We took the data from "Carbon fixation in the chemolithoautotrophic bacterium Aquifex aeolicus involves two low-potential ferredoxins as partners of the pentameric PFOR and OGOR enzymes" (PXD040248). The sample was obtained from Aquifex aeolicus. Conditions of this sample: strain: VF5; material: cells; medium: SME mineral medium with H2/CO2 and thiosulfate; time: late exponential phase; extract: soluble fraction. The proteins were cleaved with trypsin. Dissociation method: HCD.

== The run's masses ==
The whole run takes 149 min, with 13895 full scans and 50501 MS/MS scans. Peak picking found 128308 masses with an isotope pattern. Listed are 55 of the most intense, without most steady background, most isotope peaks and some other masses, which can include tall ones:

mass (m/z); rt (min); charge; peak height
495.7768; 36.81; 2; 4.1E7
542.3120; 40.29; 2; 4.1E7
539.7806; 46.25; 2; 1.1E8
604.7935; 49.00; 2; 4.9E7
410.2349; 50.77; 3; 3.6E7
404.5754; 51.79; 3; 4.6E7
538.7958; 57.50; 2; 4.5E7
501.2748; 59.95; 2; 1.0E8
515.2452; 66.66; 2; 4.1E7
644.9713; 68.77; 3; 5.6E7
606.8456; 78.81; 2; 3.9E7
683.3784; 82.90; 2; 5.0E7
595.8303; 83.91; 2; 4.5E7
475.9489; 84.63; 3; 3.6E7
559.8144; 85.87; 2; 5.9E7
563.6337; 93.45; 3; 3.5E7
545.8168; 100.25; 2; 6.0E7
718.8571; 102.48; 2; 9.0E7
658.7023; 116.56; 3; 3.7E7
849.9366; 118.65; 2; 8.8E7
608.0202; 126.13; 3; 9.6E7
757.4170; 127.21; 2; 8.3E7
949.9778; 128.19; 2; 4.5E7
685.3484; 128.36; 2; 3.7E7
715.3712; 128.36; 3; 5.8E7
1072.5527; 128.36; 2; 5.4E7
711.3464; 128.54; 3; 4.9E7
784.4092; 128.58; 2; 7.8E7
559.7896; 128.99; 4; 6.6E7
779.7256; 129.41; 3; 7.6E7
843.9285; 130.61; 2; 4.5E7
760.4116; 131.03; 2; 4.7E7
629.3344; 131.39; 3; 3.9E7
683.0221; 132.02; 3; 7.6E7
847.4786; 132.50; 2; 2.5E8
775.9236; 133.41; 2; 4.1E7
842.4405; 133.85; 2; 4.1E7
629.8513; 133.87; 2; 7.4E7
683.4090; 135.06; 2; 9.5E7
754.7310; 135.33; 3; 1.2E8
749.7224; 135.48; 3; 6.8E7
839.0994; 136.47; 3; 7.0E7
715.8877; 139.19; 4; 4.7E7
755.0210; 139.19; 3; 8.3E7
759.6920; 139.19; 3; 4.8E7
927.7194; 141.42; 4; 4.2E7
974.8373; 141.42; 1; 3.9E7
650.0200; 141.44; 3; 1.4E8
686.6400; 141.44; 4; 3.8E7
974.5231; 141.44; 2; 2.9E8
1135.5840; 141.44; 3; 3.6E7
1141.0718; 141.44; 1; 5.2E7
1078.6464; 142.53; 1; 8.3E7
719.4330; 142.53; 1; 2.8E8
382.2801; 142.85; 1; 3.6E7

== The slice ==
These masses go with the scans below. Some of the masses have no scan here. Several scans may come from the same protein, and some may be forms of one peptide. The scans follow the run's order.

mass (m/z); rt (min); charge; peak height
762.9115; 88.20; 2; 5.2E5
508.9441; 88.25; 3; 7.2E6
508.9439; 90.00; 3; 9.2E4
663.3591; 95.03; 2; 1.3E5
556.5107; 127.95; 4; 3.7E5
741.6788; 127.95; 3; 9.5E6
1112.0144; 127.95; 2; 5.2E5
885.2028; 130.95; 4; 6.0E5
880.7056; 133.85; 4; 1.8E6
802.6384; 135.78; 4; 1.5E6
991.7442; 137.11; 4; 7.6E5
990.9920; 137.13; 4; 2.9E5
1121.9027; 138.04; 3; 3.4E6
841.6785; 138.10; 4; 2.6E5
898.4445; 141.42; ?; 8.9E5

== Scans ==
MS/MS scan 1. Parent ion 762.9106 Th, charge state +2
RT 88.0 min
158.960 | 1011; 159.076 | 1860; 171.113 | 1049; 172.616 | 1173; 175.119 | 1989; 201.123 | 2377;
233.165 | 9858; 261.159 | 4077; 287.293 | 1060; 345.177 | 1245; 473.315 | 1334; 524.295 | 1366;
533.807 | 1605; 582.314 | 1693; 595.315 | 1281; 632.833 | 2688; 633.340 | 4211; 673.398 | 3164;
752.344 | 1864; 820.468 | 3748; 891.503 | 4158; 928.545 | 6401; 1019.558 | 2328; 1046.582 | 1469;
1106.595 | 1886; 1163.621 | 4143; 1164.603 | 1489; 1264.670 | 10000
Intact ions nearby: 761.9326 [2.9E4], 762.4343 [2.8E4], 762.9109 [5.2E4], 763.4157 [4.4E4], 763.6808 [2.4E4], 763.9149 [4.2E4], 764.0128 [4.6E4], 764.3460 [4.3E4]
Explained peaks: y1 +R 175.119; y4 +AVK 473.315; y6 +AE 673.398; y7 +F 820.468; y8 +A 891.503; y9 +Q 1019.558; y10 +S 1106.595; y11 +G 1163.621; y11++ 582.314; y12 +T 1264.670; y12++ 632.833; b2 +FI 261.159; a2 233.165; TG internal 159.076; AV internal 171.113
Peptide: FITGSQAFAEAVKR - 99%
From: Ferredoxin oxidoreductase alpha subunit (forA2, O67229)

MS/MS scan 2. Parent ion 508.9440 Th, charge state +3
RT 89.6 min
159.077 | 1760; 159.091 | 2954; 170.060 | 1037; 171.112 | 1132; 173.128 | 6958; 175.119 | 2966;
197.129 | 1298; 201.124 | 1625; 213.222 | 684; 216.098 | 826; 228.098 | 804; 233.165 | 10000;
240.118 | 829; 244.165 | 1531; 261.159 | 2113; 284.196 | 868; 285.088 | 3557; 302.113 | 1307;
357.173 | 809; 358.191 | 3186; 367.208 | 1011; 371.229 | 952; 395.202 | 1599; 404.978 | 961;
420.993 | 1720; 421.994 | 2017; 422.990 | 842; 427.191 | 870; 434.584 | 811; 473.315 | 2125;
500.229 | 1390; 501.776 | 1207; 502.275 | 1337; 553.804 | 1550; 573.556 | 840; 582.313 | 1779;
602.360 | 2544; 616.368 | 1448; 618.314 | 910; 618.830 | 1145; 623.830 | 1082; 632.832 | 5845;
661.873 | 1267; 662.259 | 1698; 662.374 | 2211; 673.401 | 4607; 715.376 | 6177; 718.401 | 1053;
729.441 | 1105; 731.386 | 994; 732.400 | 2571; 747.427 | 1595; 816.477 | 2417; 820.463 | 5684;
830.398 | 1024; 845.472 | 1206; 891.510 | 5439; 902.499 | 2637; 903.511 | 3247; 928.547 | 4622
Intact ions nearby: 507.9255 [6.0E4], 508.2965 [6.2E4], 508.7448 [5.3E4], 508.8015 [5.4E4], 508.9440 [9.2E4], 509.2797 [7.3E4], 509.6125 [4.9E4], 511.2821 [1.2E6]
The same neutral mass as scan 1, at another charge, but 2 min later. Recurring here: that scan's b2, y1, y4, y6, y7, y8, y11++ and y12++.
Explained peaks: y1 +R 175.119; y4 +AVK 473.315; y5 +E 602.360; y6 +A 673.401; y7 +F 820.463; y8 +A 891.510; y10++ +SQ 553.804; y11++ +G 582.313; y12++ +T 632.832; b2 +FI 261.159; y9-NH3++ 501.776; y12-H2O++ 623.830; a2 233.165; y9-NH3++ iso1 502.275
Peptide: FITGSQAFAEAVKR - 99%
From: Ferredoxin oxidoreductase alpha subunit (forA2, O67229)

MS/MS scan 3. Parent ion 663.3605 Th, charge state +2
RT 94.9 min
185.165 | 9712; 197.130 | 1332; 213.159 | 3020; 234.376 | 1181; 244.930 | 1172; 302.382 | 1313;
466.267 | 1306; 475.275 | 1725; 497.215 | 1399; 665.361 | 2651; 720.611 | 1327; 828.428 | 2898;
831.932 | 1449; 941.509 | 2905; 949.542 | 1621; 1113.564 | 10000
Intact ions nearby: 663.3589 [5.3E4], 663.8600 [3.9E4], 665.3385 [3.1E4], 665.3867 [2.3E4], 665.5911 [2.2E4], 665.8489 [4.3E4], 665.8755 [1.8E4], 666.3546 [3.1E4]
Explained peaks: y4 466.267; y6 +AQ 665.361; y7 +Y 828.428; y8 +L 941.509; y10 +GD 1113.564; b2 +LV 213.159; a2 185.165
Peptide: LVGDLYAQGYVK - 90%
From: Ferredoxin oxidoreductase alpha subunit (forA2, O67229)

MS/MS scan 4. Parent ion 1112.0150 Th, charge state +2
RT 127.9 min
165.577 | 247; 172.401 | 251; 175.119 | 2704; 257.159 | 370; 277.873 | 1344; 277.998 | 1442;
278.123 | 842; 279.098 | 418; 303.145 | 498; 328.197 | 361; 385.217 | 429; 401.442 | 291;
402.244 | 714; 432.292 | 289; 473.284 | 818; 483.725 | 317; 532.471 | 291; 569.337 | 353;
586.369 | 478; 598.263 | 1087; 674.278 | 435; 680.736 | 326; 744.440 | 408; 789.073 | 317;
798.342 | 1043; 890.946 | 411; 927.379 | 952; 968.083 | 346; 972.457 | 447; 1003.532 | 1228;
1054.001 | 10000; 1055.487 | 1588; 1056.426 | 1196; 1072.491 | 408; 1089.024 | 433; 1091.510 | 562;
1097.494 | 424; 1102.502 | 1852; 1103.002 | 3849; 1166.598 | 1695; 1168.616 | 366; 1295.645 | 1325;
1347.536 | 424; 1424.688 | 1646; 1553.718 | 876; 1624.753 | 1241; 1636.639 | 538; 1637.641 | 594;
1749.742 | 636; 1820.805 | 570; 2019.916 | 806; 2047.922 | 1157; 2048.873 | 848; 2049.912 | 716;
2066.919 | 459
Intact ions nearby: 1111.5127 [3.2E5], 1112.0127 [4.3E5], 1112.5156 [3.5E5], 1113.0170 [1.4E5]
Explained peaks: y1 +R 175.119; y4 +GAV 402.244; y5 +A 473.284; y6 +I 586.369; y8 +SA 744.440; y11 +GAM 1003.532; y12 +Y 1166.598; y13 +E 1295.645; y14 +E 1424.688; y15 +E 1553.718; y16 +A 1624.753; y17++ +R 890.946; y18++ +Y 972.457; y19++ +Y 1054.001; b2 +DY 279.098; b4 +YR 598.263; b6 +AE 798.342; b7 +E 927.379; b8 +E 1056.426; b11 +YGA 1347.536; b11++ 674.278; b14 +MSA 1636.639; b15 +I 1749.742; b16 +A 1820.805; b19 +GAV 2047.922; y2-NH3 257.159; y3-NH3 328.197; y4-NH3 385.217; y6-NH3 569.337; a19 2019.916; prec-H2O++ 1102.502; prec-NH3++ 1103.002; b14 iso1 1637.641
Peptide: DYYRAEEEYGAMSAIAGAVR with an M+1 precursor - 99%
From: Ferredoxin oxidoreductase alpha subunit (forA2, O67229)

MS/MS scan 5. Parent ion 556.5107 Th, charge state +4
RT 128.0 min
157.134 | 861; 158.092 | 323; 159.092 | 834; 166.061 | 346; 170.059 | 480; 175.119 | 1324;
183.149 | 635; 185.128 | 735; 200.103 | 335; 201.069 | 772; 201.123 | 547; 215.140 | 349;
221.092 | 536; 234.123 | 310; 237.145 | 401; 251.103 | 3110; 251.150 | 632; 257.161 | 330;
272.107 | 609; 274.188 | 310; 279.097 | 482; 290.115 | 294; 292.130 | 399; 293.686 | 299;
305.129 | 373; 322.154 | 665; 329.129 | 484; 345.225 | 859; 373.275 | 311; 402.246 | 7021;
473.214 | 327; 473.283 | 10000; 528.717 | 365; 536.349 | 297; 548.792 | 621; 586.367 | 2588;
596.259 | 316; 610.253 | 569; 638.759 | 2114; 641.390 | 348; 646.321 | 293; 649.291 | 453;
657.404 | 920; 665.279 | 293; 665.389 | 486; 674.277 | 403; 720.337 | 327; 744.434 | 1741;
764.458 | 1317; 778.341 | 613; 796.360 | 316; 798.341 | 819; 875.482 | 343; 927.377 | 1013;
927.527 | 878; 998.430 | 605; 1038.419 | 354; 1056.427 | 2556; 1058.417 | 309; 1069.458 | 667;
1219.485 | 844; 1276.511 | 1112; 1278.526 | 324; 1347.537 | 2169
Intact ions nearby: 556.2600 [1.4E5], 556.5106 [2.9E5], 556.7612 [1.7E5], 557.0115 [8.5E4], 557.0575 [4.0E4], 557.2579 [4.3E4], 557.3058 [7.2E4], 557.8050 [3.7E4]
Explained peaks: y1 +R 175.119; y2 +V 274.188; y3 +A 345.225; y4 +G 402.246; y5 +A 473.283; y5++ 237.145; y6 +I 586.367; y6++ 293.686; y7 +A 657.404; y8 +S 744.434; y9 +M 875.482; b2 +DY 279.097; b6 798.341; b7 +E 927.377; b8 +E 1056.427; b8++ 528.717; b9 +Y 1219.485; b9++ 610.253; b10 +G 1276.511; b10++ 638.759; b11 +A 1347.537; b11++ 674.277; y1-NH3 158.092; y2-NH3 257.161; b8-H2O 1038.419; b11-H2O++ 665.279; a2 251.103; AI-CO internal 157.134; AI internal 185.128; AGA internal 200.103; YG internal 221.092; AMS-H2O internal 272.107; AMS internal 290.115; YGA internal 292.130
Peptide: DYYRAEEEYGAMSAIAGAVR with an M+1 precursor - 99%
From: Ferredoxin oxidoreductase alpha subunit (forA2, O67229)

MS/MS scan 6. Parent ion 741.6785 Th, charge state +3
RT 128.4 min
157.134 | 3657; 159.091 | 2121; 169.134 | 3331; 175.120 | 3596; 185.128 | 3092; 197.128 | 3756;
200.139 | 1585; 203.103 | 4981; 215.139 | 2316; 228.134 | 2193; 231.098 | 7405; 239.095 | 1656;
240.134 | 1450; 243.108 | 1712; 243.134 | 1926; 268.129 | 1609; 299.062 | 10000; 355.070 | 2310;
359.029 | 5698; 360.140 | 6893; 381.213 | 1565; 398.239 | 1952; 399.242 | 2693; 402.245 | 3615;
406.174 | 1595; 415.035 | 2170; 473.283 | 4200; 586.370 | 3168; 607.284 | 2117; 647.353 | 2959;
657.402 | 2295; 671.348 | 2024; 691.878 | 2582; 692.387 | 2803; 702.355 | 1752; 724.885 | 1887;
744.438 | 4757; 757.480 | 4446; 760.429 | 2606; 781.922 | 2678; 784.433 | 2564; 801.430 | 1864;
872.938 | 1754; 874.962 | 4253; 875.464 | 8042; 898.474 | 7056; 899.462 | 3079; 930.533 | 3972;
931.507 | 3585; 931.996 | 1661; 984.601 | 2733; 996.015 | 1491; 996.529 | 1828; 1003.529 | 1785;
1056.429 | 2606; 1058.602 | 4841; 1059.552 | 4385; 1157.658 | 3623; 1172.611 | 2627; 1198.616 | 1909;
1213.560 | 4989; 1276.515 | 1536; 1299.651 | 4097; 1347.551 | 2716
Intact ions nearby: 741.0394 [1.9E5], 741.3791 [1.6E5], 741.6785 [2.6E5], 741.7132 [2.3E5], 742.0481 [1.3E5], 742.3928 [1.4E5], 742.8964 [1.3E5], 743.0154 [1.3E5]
Explained peaks: y1 +R 175.120; y4 +GAV 402.245; y5 +A 473.283; y6 +I 586.370; y7 +A 657.402; y8 +S 744.438; y11 +GAM 1003.529; b8 1056.429; b10 +YG 1276.515; b11 +A 1347.551
Peptide: DYYRAEEEYGAMSAIAGAVR with an M+1 precursor - 99%
From: Ferredoxin oxidoreductase alpha subunit (forA2, O67229)

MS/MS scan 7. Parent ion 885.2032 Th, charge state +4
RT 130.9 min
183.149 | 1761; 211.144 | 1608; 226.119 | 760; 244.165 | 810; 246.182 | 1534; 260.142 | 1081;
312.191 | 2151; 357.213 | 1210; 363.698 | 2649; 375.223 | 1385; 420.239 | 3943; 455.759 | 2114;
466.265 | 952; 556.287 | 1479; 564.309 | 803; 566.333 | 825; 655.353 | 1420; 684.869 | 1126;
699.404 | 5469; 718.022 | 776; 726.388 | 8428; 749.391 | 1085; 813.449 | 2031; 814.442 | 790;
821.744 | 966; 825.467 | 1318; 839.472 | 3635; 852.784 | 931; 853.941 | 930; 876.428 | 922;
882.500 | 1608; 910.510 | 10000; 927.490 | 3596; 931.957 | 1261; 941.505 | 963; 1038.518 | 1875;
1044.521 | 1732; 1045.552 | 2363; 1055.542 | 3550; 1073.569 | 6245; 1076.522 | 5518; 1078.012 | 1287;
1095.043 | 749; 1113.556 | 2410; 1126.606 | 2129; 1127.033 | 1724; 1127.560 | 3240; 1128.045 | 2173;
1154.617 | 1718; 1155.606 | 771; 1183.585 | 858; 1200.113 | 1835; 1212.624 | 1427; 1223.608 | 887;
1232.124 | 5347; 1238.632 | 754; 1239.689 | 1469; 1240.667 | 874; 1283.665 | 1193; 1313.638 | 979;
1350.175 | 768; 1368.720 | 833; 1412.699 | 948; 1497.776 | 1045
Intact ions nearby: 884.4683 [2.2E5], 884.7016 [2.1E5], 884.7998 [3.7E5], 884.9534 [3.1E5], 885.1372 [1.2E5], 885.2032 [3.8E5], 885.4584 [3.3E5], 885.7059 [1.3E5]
Explained peaks: y2 +VK 246.182; y4 +GY 466.265; y8 941.505; y10 +GD 1113.556; y11 +V 1212.624; y19++ 1076.522; y19+++ 718.022; y21++ +IT 1183.585; y22++ +P 1232.124; y22+++ 821.744; y23++ +Y 1313.638; b5 556.287; b6 +V 655.353; b7 +A 726.388; b7++ 363.698; b8 +I 839.472; b8++ 420.239; b9 +A 910.510; b9++ 455.759; b10 +Y 1073.569; y9-H2O 1038.518; y19-CH4SO++ 1044.521; y22-CH4SO++ 1200.113; y22-NH3++ 1223.608; PI-CO internal 183.149; PI internal 211.144; PQ internal 226.119; PIT internal 312.191
Peptide: RANVDVAIAYPITPQSETM[Oxidation]HLVGDLYAQGYVK with an M+2 precursor - 90%
From: Ferredoxin oxidoreductase alpha subunit (forA2, O67229)

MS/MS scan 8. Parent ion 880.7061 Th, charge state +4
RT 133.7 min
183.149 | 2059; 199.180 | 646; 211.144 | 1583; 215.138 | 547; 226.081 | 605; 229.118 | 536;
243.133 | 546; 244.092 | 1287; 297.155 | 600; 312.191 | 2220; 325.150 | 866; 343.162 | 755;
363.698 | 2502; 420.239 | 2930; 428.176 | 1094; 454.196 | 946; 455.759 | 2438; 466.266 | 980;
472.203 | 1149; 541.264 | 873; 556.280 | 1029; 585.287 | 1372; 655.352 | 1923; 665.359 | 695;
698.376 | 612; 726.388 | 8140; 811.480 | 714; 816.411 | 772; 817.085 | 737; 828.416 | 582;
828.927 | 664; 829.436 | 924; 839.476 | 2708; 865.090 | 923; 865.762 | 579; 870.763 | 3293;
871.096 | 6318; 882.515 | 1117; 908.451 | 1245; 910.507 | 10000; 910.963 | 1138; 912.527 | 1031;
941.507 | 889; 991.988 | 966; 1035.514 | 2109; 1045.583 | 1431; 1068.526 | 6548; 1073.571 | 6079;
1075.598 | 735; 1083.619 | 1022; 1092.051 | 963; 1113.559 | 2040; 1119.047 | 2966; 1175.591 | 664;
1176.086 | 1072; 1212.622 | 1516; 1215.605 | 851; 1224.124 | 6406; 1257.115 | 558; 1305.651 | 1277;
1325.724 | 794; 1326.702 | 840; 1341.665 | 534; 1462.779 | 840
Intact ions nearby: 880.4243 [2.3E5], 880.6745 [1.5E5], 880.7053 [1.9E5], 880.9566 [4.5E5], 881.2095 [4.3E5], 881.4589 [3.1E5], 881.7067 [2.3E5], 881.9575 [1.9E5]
Compared with scan 3, this peptide measures about 2194.09 Da heavier. Recurring here: scan 3's y4, y6, y7, y8 and y10.
Explained peaks: y4 466.266; y6 +AQ 665.359; y7 +Y 828.416; y8 +L 941.507; y10 +GD 1113.559; y11 +V 1212.622; y12 +L 1325.724; y13 +H 1462.779; y19++ 1068.526; y20++ +T 1119.047; y21++ +I 1175.591; y22++ +P 1224.124; y22+++ 816.411; y23++ +Y 1305.651; y23+++ 870.763; b5 556.280; b6 +V 655.352; b7 +A 726.388; b7++ 363.698; b8 +I 839.476; b8++ 420.239; b9 +A 910.507; b9++ 455.759; b10 +Y 1073.571; y22-NH3++ 1215.605; a8 811.480; a9 882.515; a10 1045.583; PI-CO internal 183.149; PI internal 211.144; IT internal 215.138; DL internal 229.118; PIT internal 312.191; y23+++ iso1 871.096; y21++ iso1 1176.086
Peptide: RANVDVAIAYPITPQSETMHLVGDLYAQGYVK - 99%
From: Ferredoxin oxidoreductase alpha subunit (forA2, O67229)

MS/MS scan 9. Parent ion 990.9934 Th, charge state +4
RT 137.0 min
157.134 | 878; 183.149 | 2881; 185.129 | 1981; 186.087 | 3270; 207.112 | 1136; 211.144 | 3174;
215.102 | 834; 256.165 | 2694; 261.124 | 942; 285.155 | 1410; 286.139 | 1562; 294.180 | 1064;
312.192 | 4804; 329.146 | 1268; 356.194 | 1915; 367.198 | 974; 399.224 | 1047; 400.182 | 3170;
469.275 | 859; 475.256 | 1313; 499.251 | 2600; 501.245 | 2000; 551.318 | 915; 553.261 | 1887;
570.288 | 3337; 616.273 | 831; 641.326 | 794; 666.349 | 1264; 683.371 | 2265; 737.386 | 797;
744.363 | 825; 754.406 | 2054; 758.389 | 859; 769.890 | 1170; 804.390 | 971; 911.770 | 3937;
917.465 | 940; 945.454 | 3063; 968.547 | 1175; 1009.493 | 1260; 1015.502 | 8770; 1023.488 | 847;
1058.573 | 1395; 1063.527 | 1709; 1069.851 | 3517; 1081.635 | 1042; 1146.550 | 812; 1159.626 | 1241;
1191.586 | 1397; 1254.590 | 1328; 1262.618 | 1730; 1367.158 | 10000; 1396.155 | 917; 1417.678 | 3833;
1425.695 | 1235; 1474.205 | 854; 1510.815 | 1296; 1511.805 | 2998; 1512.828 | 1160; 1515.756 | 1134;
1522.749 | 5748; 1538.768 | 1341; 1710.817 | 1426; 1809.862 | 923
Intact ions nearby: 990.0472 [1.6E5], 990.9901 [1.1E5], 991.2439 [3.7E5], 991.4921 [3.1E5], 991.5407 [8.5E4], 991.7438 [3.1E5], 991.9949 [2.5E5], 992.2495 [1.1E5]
Explained peaks: y3 +YYR 501.245; y4 +D 616.273; y5 +K 744.363; y8 +GYV 1063.527; y9 +Q 1191.586; y10 +A 1262.618; y11 +Y 1425.695; y12 +L 1538.768; y12++ 769.890; y14 +GD 1710.817; y15 +V 1809.862; y19++ 1146.550; y21++ +SE 1254.590; y23++ +PQ 1367.158; y23+++ 911.770; y24++ +T 1417.678; y24+++ 945.454; y25++ +I 1474.205; y26++ +P 1522.749; y26+++ 1015.502; y27+++ +Y 1069.851; b2 +AN 186.087; b3 +V 285.155; b4 +D 400.182; b5 +V 499.251; b6 +A 570.288; b7 +I 683.371; b8 +A 754.406; b9 +Y 917.465; b6-NH3 553.261; b7-NH3 666.349; b8-NH3 737.386; AI-CO internal 157.134; PI-CO internal 183.149; AI internal 185.129; PI internal 211.144; VD internal 215.102; AIA internal 256.165; YP internal 261.124; DVA internal 286.139; PIT-H2O internal 294.180; PIT internal 312.192; NVD internal 329.146; DVAI internal 399.224; YPIT internal 475.256
Peptide: ANVDVAIAYPITPQSETMHLVGDLYAQGYVKDYYR - 99%
From: Ferredoxin oxidoreductase alpha subunit (forA2, O67229)

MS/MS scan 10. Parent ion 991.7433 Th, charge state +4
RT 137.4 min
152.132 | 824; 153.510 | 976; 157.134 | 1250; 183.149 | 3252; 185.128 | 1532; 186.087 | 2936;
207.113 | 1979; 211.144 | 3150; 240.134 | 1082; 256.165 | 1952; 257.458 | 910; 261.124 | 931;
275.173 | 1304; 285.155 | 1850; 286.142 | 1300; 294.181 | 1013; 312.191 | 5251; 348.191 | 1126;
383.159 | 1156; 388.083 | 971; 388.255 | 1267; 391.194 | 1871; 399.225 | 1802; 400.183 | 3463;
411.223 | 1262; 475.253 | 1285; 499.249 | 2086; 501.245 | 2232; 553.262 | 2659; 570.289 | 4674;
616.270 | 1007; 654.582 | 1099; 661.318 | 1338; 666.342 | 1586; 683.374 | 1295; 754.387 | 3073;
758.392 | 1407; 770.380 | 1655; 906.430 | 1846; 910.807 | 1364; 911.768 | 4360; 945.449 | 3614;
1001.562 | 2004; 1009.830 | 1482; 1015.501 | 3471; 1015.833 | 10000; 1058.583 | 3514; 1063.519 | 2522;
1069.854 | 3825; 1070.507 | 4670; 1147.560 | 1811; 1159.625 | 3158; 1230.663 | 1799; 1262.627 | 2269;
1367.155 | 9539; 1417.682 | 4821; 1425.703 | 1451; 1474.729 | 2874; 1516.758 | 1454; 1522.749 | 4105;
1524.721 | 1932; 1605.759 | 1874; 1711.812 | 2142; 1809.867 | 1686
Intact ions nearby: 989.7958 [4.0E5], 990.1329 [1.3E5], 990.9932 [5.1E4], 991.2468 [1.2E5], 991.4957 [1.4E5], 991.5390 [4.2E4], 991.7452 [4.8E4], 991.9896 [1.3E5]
Explained peaks: y3 +YYR 501.245; y4 +D 616.270; y8 1063.519; y10 +AQ 1262.627; y15 1809.867; y23++ 1367.155; y23+++ 911.768; y24++ +T 1417.682; y24+++ 945.449; y26++ +PI 1522.749; y26+++ 1015.501; y27+++ +Y 1069.854; b2 +AN 186.087; b3 +V 285.155; b4 +D 400.183; b5 +V 499.249; b6 +A 570.289; b7 +I 683.374; b4-NH3 383.159; b6-NH3 553.262; b7-NH3 666.342; AI-CO internal 157.134; PI-CO internal 183.149; AI internal 185.128; PI internal 211.144; AIA internal 256.165; YP internal 261.124; DVA internal 286.142; PIT-H2O internal 294.181; PIT internal 312.191; IAY internal 348.191; DVAI internal 399.225; YPIT internal 475.253; y26+++ iso1 1015.833
Peptide: ANVDVAIAYPITPQSETMHLVGDLYAQGYVKDYYR with an M+3 precursor - 90%
From: Ferredoxin oxidoreductase alpha subunit (forA2, O67229)

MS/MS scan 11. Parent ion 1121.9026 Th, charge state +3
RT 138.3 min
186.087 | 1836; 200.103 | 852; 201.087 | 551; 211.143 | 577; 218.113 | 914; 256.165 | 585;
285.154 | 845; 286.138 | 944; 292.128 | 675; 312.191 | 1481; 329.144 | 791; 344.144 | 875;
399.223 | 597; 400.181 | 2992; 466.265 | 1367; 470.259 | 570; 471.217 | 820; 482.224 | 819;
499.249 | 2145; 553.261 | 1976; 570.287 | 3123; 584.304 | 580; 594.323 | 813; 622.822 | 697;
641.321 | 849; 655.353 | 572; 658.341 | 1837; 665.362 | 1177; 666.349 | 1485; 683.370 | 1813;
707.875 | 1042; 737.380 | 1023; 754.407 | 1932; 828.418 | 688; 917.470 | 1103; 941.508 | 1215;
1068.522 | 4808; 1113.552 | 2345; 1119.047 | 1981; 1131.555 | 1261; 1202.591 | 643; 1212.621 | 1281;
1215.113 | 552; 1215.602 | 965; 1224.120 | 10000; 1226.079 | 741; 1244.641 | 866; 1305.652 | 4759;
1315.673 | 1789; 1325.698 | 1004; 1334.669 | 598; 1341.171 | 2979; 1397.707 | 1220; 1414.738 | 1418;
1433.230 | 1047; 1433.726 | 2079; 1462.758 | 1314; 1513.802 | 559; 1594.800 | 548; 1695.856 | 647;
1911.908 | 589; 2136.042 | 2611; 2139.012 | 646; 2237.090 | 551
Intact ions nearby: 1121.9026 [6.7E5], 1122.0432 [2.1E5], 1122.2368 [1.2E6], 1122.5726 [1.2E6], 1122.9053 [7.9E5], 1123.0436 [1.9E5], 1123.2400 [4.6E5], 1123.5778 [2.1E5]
Compared with scan 8, the neutral mass is about 156.11 Da lighter. Recurring here: that scan's y8, y10, y11, y13, y19++, y20++, y22++ and y23++. Moved by the same mass: that scan's b5 to 400.181 (b4 here), b6 to 499.249 (b5 here), b7 to 570.287 (b6 here), b8 to 683.370 (b7 here), b9 to 754.407 (b8 here).
Explained peaks: y4 466.265; y5 +Q 594.323; y6 +A 665.362; y7 +Y 828.418; y8 +L 941.508; y10 +GD 1113.552; y11 +V 1212.621; y13 +HL 1462.758; y19 2136.042; y19++ 1068.522; y20 +T 2237.090; y20++ 1119.047; y22++ +PI 1224.120; y23++ +Y 1305.652; y24++ +A 1341.171; y25++ +I 1397.707; y26++ +A 1433.230; b2 +AN 186.087; b3 +V 285.154; b4 +D 400.181; b5 +V 499.249; b6 +A 570.287; b7 +I 683.370; b8 +A 754.407; b9 +Y 917.470; b13 1325.698; y22-H2O++ 1215.113; y22-NH3++ 1215.602; b5-NH3 482.224; b6-NH3 553.261; b7-NH3 666.349; b8-NH3 737.380; AQ internal 200.103; PI internal 211.143; AIA internal 256.165; DVA internal 286.138; PIT internal 312.191; NVD internal 329.144; DVAI internal 399.223; y26++ iso1 1433.726
Peptide: ANVDVAIAYPITPQSETMHLVGDLYAQGYVK - 99%
From: Ferredoxin oxidoreductase alpha subunit (forA2, O67229)

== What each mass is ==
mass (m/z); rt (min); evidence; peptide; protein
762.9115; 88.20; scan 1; FITGSQAFAEAVKR; forA2
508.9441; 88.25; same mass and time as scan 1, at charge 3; FITGSQAFAEAVKR; forA2
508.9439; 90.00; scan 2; FITGSQAFAEAVKR; forA2
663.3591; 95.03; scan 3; LVGDLYAQGYVK; forA2
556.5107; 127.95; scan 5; DYYRAEEEYGAMSAIAGAVR with an M+1 precursor; forA2
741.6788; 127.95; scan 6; DYYRAEEEYGAMSAIAGAVR with an M+1 precursor; forA2
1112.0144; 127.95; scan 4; DYYRAEEEYGAMSAIAGAVR with an M+1 precursor; forA2
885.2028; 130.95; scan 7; RANVDVAIAYPITPQSETM[Oxidation]HLVGDLYAQGYVK with an M+2 precursor; forA2
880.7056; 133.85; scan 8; RANVDVAIAYPITPQSETMHLVGDLYAQGYVK; forA2
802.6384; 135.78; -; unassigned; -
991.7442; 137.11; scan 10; ANVDVAIAYPITPQSETMHLVGDLYAQGYVKDYYR with an M+3 precursor; forA2
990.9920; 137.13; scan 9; ANVDVAIAYPITPQSETMHLVGDLYAQGYVKDYYR; forA2
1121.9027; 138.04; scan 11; ANVDVAIAYPITPQSETMHLVGDLYAQGYVK; forA2
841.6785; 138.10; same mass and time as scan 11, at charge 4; ANVDVAIAYPITPQSETMHLVGDLYAQGYVK; forA2
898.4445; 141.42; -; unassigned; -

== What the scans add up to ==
- Scans 1, 2, 3, 4, 5, 6, 7, 8, 9, 10 and 11: 6 peptides of Ferredoxin oxidoreductase alpha subunit (forA2, O67229). These scans cover residues 22-86 of its 389 residues.